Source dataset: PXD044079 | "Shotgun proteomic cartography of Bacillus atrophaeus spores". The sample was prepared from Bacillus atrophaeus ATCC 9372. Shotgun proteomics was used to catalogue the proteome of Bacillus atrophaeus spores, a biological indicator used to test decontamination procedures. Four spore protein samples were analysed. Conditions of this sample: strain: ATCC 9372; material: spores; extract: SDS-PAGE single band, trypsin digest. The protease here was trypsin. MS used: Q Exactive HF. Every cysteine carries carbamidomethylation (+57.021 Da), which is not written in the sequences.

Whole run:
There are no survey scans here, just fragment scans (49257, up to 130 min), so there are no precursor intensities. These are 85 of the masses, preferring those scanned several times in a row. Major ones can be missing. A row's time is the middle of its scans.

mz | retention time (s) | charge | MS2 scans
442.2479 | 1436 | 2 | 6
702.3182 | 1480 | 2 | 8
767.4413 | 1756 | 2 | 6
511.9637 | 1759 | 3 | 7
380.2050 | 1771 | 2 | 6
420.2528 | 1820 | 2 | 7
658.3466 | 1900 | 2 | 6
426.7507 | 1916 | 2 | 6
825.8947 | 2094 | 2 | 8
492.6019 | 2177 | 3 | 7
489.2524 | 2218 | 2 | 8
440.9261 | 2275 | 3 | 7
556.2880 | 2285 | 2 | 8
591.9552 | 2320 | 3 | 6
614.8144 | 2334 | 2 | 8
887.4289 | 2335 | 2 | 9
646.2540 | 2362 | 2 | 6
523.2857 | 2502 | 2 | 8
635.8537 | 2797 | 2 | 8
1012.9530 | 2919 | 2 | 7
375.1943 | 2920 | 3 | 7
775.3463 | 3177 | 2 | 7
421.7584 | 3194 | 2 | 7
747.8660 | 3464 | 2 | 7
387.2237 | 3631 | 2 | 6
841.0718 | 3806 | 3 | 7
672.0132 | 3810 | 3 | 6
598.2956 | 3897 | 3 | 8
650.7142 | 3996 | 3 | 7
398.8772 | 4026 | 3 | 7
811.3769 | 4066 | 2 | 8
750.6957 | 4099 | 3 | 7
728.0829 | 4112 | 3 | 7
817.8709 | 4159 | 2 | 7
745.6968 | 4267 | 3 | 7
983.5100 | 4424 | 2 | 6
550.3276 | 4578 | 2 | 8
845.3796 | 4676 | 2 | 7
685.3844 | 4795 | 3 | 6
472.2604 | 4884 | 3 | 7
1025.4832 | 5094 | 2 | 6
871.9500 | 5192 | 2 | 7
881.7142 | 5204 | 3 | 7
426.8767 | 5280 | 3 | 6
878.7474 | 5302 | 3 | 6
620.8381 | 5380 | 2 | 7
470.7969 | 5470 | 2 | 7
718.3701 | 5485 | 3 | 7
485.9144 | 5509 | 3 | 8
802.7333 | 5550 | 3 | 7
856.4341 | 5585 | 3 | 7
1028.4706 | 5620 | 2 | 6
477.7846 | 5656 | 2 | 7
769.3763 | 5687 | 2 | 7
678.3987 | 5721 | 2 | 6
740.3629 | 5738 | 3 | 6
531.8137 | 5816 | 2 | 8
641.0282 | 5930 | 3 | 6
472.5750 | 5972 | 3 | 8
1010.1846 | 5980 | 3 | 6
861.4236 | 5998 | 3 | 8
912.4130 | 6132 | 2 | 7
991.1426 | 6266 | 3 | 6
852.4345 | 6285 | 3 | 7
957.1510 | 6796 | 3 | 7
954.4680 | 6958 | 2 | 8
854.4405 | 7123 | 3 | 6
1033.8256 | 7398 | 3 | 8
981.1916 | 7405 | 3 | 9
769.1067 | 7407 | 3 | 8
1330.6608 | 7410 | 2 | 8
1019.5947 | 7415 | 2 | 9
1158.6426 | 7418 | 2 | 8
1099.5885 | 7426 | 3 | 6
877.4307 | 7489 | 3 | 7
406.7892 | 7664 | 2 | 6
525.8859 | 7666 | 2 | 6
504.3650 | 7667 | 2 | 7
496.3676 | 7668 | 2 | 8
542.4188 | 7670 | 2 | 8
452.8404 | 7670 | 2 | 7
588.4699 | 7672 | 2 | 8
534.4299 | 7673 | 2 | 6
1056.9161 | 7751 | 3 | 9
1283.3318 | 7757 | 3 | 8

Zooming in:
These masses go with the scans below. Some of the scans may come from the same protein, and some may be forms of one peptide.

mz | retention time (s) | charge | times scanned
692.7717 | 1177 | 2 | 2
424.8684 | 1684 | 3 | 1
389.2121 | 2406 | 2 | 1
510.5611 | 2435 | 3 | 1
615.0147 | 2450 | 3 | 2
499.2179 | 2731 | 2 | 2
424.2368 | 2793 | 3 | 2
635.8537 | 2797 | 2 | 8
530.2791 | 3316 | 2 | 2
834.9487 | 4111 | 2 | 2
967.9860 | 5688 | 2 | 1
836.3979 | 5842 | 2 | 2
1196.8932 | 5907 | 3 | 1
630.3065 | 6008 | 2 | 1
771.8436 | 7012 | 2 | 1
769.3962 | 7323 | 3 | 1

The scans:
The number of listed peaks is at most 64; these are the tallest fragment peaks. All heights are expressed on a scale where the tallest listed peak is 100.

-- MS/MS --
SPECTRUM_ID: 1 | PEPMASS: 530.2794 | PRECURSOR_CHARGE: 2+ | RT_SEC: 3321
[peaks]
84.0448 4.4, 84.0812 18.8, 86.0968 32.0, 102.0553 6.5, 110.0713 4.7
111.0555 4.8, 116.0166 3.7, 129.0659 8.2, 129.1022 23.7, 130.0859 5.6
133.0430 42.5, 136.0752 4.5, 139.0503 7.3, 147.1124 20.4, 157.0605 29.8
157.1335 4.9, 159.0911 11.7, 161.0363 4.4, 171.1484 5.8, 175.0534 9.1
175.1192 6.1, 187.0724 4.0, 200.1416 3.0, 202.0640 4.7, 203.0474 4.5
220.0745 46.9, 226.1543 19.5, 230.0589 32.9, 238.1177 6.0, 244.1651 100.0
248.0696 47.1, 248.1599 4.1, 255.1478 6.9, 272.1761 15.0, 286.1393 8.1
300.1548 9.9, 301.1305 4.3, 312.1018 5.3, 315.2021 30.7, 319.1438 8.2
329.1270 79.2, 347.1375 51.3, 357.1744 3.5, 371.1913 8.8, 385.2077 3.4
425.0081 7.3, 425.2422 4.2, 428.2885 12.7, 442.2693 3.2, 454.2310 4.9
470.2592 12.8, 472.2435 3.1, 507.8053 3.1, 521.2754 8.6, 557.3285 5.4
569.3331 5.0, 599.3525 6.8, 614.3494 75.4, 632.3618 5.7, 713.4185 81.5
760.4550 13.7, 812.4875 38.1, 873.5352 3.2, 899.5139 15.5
Proposed peptides: {"CSVVGEIAPK": 0.99}
Labelled peaks: 244.1651 [y2] | 713.4185 [y7] | 329.1270 [b3-H2O] | 614.3494 [y6] | 347.1375 [b3] | 248.0696 [b2] | 220.0745 [a2] | 133.0430 [a1] | 812.4875 [y8] | 230.0589 [b2-H2O] | 86.0968 [imm L/I] | 315.2021 [y3] | 129.1022 [y1-H2O] | 147.1124 [y1] | 226.1543 [y2-H2O] | 84.0812 [imm K-NH3] | 899.5139 [y9] | 428.2885 [y4] | 300.1548 [internal-GEI] | 371.1913 [internal-GEIA] | 521.2754 [prec-H2O++] | 319.1438 [a3] | 286.1393 [internal-VGE] | 102.0553 [imm E] | 130.0859 [y1-NH3] | 557.3285 [y5] | 84.0448 [imm E-H2O] | 187.0724 [internal-GE] | 385.2077 [internal-VVGE]

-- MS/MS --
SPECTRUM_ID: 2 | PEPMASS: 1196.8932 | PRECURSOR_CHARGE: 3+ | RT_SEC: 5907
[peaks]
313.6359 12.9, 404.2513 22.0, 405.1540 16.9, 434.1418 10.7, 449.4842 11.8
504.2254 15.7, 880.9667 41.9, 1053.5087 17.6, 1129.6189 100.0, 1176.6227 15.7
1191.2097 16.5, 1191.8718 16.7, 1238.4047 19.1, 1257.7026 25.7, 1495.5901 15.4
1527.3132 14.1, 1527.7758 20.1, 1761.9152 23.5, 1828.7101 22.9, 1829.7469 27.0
Proposed peptides: {"SSEECCEQVEKELGYPCFVKPANLGSSVGISK": 0.60, "something unlisted": 0.40}
Labelled peaks: 1129.6189 [y12] | 880.9667 [y17++] | 1257.7026 [y13] | 1828.7101 [b15] | 404.2513 [y4] | 1191.2097 [prec-NH3+++] | 504.2254 [internal-PCFV] | 1495.5901 [b12]

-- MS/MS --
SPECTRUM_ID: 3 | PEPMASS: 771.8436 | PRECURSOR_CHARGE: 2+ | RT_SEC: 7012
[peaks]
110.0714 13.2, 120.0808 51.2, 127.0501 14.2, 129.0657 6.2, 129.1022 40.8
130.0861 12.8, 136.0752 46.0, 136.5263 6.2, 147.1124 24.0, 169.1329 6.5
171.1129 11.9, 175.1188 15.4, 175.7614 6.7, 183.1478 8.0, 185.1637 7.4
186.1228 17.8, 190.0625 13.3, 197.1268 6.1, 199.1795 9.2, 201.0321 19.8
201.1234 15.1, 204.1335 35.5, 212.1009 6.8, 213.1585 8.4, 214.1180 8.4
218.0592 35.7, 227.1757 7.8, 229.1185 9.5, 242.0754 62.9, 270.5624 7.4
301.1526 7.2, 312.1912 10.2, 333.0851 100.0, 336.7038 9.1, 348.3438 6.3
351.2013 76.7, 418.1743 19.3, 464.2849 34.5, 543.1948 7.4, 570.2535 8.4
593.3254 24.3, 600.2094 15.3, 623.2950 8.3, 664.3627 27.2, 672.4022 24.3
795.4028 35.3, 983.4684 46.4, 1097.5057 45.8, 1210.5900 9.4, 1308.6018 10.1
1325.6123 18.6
Proposed peptides: {"GCDLNGMMAEIFGK": 0.99}
Labelled peaks: 333.0851 [b3] | 351.2013 [y3] | 120.0808 [imm F] | 983.4684 [y9] | 1097.5057 [y10] | 129.1022 [y1-H2O] | 218.0592 [b2] | 204.1335 [y2] | 795.4028 [y7] | 464.2849 [y4] | 664.3627 [y6] | 593.3254 [y5] | 147.1124 [y1] | 1325.6123 [y12] | 186.1228 [y2-H2O] | 600.2094 [b6-NH3] | 201.1234 [internal-DL-CO] | 190.0625 [a2] | 130.0861 [y1-NH3] | 1308.6018 [y12-NH3] | 229.1185 [internal-DL] | 1210.5900 [y11]

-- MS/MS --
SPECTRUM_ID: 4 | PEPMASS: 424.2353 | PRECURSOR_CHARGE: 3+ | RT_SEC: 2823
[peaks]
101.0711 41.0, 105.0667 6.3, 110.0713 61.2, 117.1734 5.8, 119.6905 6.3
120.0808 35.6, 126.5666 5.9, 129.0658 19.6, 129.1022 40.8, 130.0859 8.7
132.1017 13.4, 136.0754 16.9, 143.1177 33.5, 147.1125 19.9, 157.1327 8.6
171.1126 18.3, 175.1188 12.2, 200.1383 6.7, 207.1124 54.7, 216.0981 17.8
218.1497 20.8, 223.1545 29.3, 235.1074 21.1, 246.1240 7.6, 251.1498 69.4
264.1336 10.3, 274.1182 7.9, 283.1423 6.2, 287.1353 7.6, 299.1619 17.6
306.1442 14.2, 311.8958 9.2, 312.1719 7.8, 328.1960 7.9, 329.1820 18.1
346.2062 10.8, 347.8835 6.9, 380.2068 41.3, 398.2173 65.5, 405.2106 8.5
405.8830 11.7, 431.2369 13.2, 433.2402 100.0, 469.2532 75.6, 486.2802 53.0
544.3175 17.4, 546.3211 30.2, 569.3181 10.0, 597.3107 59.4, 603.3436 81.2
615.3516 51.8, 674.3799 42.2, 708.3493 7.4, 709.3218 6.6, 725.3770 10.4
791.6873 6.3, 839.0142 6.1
Proposed peptides: {"HLFAQAGLSQAK": 0.99}
Labelled peaks: 433.2402 [y4] | 603.3436 [y6] | 469.2532 [b4] | 251.1498 [b2] | 398.2173 [b3] | 110.0713 [imm H] | 597.3107 [b5] | 674.3799 [y7] | 380.2068 [b3-H2O] | 101.0711 [imm Q] | 129.1022 [y1-H2O] | 120.0808 [imm F] | 143.1177 [internal-GL-CO] | 546.3211 [y5] | 223.1545 [a2] | 218.1497 [y2] | 147.1125 [y1] | 129.0658 [internal-AG] | 171.1126 [internal-GL] | 329.1820 [y3-NH3] | 216.0981 [internal-SQ] | 299.1619 [b5++] | 346.2062 [y3] | 725.3770 [b7] | 569.3181 [a5] | 130.0859 [y1-NH3] | 328.1960 [y3-H2O] | 287.1353 [internal-SQA] | 708.3493 [b7-NH3] | 200.1383 [y2-H2O]
Probably co-isolated: SFAIQAGR (2+), giving 175.1188 [y1] | 235.1074 [b2] | 306.1442 [b3] | 431.2369 [y4] | 544.3175 [y5] | 615.3516 [y6]

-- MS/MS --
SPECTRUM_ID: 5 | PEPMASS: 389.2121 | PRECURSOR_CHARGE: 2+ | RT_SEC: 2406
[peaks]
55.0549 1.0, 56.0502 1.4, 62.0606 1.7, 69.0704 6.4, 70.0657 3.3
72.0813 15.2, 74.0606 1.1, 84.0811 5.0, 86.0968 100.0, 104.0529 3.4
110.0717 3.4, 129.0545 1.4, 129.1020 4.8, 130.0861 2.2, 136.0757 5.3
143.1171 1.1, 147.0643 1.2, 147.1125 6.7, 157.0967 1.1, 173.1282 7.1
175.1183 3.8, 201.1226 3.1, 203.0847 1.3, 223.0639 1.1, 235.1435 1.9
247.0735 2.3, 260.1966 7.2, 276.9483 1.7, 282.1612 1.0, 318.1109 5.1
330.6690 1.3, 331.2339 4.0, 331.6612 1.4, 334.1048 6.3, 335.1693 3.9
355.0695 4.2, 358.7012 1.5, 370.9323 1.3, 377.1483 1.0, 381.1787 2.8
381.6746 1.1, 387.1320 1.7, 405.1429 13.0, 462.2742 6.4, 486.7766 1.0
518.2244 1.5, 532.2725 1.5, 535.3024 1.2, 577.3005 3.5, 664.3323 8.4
Proposed peptides: {"ISDMAIK": 0.99}
Labelled peaks: 86.0968 [imm L/I] | 405.1429 [internal-SDMA] | 664.3323 [y6] | 260.1966 [y2] | 173.1282 [a2] | 147.1125 [y1] | 462.2742 [y4] | 334.1048 [internal-SDM] | 318.1109 [internal-DMA] | 84.0811 [imm K-NH3] | 129.1020 [y1-H2O] | 331.2339 [y3] | 577.3005 [y5] | 104.0529 [imm M] | 201.1226 [b2] | 247.0735 [internal-DM] | 130.0861 [y1-NH3] | 518.2244 [b5] | 203.0847 [internal-MA]

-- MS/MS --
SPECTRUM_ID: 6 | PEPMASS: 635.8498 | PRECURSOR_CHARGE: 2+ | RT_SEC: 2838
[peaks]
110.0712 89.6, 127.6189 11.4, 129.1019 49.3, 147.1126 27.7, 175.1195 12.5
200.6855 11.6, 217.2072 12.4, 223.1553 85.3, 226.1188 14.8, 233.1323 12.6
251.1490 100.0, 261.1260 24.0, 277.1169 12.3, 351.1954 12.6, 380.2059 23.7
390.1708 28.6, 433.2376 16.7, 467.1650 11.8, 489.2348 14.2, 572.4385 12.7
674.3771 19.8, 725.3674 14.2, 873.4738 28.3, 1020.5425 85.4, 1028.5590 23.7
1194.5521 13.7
Same neutral mass as scan 4, at another charge and at about the same time. Shared peaks include that scan's b2, b7, y1, y4 and y7.
Proposed peptides: {"HLFAQAGLSQAK": 0.99}
Labelled peaks: 251.1490 [b2] | 110.0712 [imm H] | 1020.5425 [y10] | 223.1553 [a2] | 129.1019 [y1-H2O] | 873.4738 [y9] | 147.1126 [y1] | 380.2059 [b3-H2O] | 674.3771 [y7] | 433.2376 [y4] | 725.3674 [b7]

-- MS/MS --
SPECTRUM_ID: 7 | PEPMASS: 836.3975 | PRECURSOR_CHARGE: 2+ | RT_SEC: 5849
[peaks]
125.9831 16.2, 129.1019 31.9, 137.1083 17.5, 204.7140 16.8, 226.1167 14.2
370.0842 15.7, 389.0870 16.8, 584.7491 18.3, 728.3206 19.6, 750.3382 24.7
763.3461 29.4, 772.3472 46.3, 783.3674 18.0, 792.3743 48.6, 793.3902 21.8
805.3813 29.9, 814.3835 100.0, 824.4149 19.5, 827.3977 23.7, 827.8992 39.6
Proposed peptides: {"QAPGPARDYSQYYR": 0.50, "something unlisted": 0.50}
Labelled peaks: 827.8992 [prec-NH3++] | 827.3977 [prec-H2O++] | 793.3902 [b8]

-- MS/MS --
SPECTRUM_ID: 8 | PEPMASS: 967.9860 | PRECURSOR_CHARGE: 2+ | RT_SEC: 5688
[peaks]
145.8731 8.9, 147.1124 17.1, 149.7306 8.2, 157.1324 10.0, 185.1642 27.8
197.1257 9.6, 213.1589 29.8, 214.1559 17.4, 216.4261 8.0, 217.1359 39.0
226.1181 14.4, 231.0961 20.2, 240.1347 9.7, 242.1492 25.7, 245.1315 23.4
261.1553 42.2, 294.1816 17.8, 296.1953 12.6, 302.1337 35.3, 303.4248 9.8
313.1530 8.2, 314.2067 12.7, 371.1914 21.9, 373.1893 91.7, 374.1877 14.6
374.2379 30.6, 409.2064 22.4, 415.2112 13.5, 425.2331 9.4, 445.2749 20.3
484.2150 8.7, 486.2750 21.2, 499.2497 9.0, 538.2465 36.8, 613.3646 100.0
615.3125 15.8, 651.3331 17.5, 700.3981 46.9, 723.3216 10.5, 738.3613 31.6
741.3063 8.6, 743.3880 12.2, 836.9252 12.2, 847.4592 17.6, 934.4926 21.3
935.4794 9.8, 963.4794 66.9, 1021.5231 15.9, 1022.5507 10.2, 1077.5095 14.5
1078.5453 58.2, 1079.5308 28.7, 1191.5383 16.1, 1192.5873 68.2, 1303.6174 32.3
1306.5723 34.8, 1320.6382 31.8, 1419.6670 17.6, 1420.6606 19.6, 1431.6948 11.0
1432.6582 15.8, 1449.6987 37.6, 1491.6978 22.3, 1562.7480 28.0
Proposed peptides: {"MLQLEQNGSSFSPAALNK": 0.99}
Labelled peaks: 613.3646 [y6] | 373.1893 [b3] | 1192.5873 [y12] | 1078.5453 [y11] | 700.3981 [y7] | 261.1553 [y2] | 217.1359 [a2] | 1449.6987 [y14] | 1303.6174 [y13-NH3] | 1320.6382 [y13] | 374.2379 [y3] | 242.1492 [internal-LQ] | 245.1315 [b2] | 371.1914 [internal-QLE] | 934.4926 [y9] | 486.2750 [b4] | 445.2749 [y4] | 1420.6606 [b13 13C] | 847.4592 [y8] | 1419.6670 [b13] | 214.1559 [internal-LQ-CO] | 147.1124 [y1] | 1021.5231 [y10] | 1432.6582 [y14-NH3] | 615.3125 [b5] | 836.9252 [y16-H2O++] | 743.3880 [b6] | 1431.6948 [y14-H2O] | 240.1347 [internal-PAA] | 499.2497 [internal-QLEQ]
Probably co-isolated: LVTEALDNNPQSIEDFK (2+), giving 213.1589 [b2] | 294.1816 [y2] | 314.2067 [b3] | 409.2064 [y3] | 538.2465 [y4] | 651.3331 [y5] | 738.3613 [y6] | 963.4794 [y8]

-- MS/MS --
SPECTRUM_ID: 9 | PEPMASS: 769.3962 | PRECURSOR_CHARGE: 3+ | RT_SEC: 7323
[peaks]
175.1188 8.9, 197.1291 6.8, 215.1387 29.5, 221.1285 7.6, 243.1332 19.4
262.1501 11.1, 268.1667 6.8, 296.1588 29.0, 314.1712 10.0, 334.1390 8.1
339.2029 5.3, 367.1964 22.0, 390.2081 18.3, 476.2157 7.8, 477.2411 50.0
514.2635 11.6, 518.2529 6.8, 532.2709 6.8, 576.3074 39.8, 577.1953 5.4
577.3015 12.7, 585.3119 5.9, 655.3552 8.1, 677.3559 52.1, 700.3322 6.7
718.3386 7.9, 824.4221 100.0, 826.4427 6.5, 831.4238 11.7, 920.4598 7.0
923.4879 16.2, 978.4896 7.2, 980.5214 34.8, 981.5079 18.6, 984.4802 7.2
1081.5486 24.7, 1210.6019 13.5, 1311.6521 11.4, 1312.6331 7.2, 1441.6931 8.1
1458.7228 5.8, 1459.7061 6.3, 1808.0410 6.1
Proposed peptides: none found

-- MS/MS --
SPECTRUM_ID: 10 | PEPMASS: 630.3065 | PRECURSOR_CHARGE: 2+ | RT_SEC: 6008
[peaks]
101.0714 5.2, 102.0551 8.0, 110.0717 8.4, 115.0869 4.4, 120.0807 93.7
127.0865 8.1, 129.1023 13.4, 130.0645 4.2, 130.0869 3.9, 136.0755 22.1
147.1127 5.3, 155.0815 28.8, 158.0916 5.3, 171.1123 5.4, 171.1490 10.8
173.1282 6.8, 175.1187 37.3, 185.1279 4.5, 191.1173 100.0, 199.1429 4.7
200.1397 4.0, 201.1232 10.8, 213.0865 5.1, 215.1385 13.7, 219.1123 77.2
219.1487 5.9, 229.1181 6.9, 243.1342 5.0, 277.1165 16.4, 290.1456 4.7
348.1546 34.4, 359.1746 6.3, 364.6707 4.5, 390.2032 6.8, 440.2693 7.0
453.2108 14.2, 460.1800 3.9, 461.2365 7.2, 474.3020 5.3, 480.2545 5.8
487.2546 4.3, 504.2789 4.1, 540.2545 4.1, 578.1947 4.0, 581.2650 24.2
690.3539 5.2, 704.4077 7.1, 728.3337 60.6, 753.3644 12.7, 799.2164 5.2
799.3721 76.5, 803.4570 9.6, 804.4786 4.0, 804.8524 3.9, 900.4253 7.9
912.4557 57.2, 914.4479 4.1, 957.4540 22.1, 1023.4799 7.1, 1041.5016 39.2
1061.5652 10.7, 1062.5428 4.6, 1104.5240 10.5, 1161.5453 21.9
Proposed peptides: {"AFELAFQYDR": 0.99}
Labelled peaks: 191.1173 [a2] | 120.0807 [imm F] | 219.1123 [b2] | 799.3721 [y6] | 728.3337 [y5] | 912.4557 [y7] | 1041.5016 [y8] | 175.1187 [y1] | 348.1546 [b3] | 581.2650 [y4] | 136.0755 [imm Y] | 277.1165 [internal-FE] | 453.2108 [y3] | 215.1385 [internal-EL-CO] | 102.0551 [imm E] | 461.2365 [b4] | 1023.4799 [y8-H2O] | 390.2032 [internal-FEL] | 158.0916 [y1-NH3] | 101.0714 [imm Q] | 243.1342 [internal-EL] | 290.1456 [y2] | 185.1279 [internal-LA] | 364.6707 [y5++]

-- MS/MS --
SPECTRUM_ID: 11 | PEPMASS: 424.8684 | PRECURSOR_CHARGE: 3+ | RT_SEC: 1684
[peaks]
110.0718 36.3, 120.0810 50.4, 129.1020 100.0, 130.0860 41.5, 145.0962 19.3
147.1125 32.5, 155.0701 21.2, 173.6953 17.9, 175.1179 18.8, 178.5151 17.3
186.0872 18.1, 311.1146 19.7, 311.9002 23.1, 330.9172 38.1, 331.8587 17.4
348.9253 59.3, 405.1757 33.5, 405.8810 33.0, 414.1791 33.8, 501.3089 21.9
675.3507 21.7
Proposed peptides: {"KDAEDWFFSK": 0.60, "something unlisted": 0.40}
Labelled peaks: 129.1020 [y1-H2O] | 120.0810 [imm F] | 130.0860 [y1-NH3] | 147.1125 [y1]

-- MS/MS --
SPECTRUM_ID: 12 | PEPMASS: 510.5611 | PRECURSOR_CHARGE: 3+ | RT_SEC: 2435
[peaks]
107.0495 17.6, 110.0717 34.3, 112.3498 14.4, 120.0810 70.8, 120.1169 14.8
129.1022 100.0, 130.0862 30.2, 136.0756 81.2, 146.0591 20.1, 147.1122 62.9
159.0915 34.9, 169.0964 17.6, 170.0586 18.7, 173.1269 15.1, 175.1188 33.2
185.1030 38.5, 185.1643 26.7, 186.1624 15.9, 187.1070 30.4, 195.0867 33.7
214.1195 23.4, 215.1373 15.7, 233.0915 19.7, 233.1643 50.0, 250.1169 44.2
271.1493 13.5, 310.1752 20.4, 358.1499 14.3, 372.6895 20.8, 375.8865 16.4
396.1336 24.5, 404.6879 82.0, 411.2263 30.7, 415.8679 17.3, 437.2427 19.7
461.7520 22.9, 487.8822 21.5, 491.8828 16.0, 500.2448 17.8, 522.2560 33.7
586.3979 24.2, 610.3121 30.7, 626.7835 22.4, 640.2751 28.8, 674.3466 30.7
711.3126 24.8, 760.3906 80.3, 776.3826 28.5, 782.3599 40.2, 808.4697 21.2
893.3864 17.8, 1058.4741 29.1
Proposed peptides: {"NYGHFEGDAQTYK": 0.99}
Labelled peaks: 129.1022 [y1-H2O] | 136.0756 [imm Y] | 120.0810 [imm F] | 147.1122 [y1] | 250.1169 [a2] | 782.3599 [y7] | 110.0717 [imm H] | 522.2560 [y4-NH3] | 411.2263 [y3] | 610.3121 [y5] | 130.0862 [y1-NH3] | 1058.4741 [y9] | 626.7835 [y11++] | 310.1752 [y2] | 893.3864 [y8-H2O] | 358.1499 [internal-YGH]

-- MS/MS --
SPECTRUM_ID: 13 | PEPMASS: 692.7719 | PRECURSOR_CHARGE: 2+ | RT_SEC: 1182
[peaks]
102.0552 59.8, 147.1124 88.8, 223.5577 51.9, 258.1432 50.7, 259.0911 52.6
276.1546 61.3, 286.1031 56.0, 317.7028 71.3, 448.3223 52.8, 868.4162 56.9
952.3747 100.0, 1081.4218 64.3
Proposed peptides: {"SSEECCEQVEK": 0.90}
Labelled peaks: 952.3747 [y7] | 147.1124 [y1] | 1081.4218 [y8] | 276.1546 [y2] | 102.0552 [imm E] | 286.1031 [b3-H2O] | 259.0911 [internal-EE] | 258.1432 [y2-H2O]

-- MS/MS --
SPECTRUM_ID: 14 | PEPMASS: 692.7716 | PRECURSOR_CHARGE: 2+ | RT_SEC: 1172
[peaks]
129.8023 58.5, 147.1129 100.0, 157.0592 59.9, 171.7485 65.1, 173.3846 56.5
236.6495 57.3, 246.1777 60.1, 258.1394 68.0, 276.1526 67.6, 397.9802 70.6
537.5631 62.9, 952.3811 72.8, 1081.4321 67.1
Same precursor as scan 13 and at about the same time. Shared peaks include that scan's y1, y2, y7 and y8.
Proposed peptides: {"SSEECCEQVEK": 0.90}
Labelled peaks: 147.1129 [y1] | 952.3811 [y7] | 276.1526 [y2] | 1081.4321 [y8] | 157.0592 [b2-H2O]

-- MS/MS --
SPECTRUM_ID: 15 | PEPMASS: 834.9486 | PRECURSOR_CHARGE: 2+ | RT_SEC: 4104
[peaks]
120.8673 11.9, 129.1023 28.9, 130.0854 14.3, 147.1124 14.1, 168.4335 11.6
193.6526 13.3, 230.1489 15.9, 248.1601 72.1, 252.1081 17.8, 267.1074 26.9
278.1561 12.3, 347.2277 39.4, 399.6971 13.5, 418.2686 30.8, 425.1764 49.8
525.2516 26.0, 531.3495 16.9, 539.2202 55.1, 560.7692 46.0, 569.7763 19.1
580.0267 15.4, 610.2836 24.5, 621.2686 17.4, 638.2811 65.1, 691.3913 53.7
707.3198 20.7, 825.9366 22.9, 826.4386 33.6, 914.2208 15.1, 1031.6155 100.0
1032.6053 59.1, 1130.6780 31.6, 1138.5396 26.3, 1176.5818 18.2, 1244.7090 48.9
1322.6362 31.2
Proposed peptides: {"SAEHNVSLQTALAVTK": 0.99}
Labelled peaks: 1031.6155 [y10] | 248.1601 [y2] | 638.2811 [b6] | 539.2202 [b5] | 691.3913 [y13++] | 425.1764 [b4] | 1244.7090 [y12] | 560.7692 [b11-H2O++] | 347.2277 [y3] | 826.4386 [prec-NH3++] | 1130.6780 [y11] | 418.2686 [y4] | 129.1023 [y1-H2O] | 267.1074 [internal-EH] | 1138.5396 [b11] | 525.2516 [b10-H2O++] | 825.9366 [prec-H2O++] | 569.7763 [b11++] | 252.1081 [internal-HN] | 621.2686 [b6-NH3] | 531.3495 [y5] | 230.1489 [y2-H2O] | 130.0854 [y1-NH3] | 147.1124 [y1]

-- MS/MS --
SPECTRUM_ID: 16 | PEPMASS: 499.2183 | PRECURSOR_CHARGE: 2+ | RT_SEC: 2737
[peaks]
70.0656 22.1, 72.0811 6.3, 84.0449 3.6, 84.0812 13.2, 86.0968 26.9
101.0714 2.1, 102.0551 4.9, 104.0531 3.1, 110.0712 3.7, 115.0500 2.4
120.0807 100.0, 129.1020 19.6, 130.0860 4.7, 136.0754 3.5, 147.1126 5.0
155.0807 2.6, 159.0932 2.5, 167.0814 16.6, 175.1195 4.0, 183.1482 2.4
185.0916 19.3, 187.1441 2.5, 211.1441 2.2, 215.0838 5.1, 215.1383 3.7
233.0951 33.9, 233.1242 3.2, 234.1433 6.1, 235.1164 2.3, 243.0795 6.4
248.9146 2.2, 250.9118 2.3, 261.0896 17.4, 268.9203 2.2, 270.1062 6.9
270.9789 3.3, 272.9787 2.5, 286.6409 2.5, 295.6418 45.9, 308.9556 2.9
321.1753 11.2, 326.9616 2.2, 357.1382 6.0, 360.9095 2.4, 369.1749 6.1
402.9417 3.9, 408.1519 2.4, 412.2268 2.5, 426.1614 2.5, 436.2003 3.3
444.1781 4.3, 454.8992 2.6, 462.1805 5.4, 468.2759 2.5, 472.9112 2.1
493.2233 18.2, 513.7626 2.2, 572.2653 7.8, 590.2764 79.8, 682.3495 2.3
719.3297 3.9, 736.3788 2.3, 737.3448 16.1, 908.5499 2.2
Proposed peptides: {"EMFPGDSSK": 0.99}
Labelled peaks: 120.0807 [imm F] | 590.2764 [y6] | 295.6418 [y6++] | 233.0951 [a2] | 70.0656 [imm P] | 129.1020 [y1-H2O] | 493.2233 [y5] | 261.0896 [b2] | 737.3448 [y7] | 84.0812 [imm K-NH3] | 321.1753 [y3] | 572.2653 [y6-H2O] | 270.1062 [internal-PGD] | 243.0795 [b2-H2O] | 234.1433 [y2] | 369.1749 [y7++] | 357.1382 [internal-PGDS] | 147.1126 [y1] | 102.0551 [a1] | 130.0860 [y1-NH3] | 719.3297 [y7-H2O] | 84.0449 [imm E-H2O] | 436.2003 [y4] | 104.0531 [imm M] | 155.0807 [internal-PG]

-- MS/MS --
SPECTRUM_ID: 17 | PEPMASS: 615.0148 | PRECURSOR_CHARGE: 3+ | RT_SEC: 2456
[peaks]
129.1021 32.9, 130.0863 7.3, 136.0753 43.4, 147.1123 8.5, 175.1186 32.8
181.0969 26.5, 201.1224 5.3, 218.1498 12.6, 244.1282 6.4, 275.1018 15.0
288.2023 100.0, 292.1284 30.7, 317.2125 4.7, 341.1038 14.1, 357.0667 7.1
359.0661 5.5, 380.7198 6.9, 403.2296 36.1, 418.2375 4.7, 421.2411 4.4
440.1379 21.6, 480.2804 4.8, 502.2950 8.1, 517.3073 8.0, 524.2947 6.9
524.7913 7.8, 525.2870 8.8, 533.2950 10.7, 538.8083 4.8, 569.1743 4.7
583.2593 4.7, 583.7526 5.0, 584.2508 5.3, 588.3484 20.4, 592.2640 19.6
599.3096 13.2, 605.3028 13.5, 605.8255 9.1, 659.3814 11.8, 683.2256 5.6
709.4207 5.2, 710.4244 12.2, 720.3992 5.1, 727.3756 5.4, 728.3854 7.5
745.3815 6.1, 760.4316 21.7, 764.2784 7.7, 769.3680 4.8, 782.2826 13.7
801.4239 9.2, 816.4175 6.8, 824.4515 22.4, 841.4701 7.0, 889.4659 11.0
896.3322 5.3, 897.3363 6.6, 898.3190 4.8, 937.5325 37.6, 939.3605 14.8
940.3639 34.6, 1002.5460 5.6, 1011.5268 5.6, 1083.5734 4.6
Proposed peptides: not identified

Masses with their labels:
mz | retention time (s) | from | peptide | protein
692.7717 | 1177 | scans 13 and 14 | SSEECCEQVEK | ddl
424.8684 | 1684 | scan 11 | KDAEDWFFSK (uncertain) | KRT17 of Homo sapiens (or a close relative), a contaminant, if the peptide is right
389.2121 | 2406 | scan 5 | ISDMAIK | ddl
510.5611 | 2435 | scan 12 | NYGHFEGDAQTYK | Acetoin dehydrogenase E1 component TPP-dependent alpha subunit (A0ABN3Z5V3)
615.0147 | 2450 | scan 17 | unlabelled | -
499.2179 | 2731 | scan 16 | EMFPGDSSK | ddl
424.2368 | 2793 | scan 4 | HLFAQAGLSQAK | ddl
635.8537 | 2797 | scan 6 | HLFAQAGLSQAK | ddl
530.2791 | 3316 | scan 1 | CSVVGEIAPK | ddl
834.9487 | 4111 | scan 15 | SAEHNVSLQTALAVTK | ddl
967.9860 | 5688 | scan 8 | MLQLEQNGSSFSPAALNK | ddl
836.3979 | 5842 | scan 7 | QAPGPARDYSQYYR (uncertain) | KRT17 of Homo sapiens (or a close relative), a contaminant, if the peptide is right
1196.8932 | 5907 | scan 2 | SSEECCEQVEKELGYPCFVKPANLGSSVGISK (uncertain) | ddl, if the peptide is right
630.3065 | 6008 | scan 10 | AFELAFQYDR | ddl
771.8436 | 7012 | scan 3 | GCDLNGMMAEIFGK | Acetoin dehydrogenase E1 component TPP-dependent alpha subunit (A0ABN3Z5V3)
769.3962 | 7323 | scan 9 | unlabelled | -

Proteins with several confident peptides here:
- Scans 1, 4, 5, 6, 8, 10, 13, 14, 15 and 16: 8 peptides of D-alanine--D-alanine ligase (ddl, A0ABM5M4P5). These scans cover residues 13-28, 63-89, 141-152, 164-174, 205-214, 239-248 and 279-285 of its 361 residues. Scan 2 may belong here too.
- Scans 3 and 12: 2 peptides of Acetoin dehydrogenase E1 component TPP-dependent alpha subunit (BATR1942_01640, A0ABN3Z5V3). These scans cover residues 83-96 and 248-260 of its 329 residues.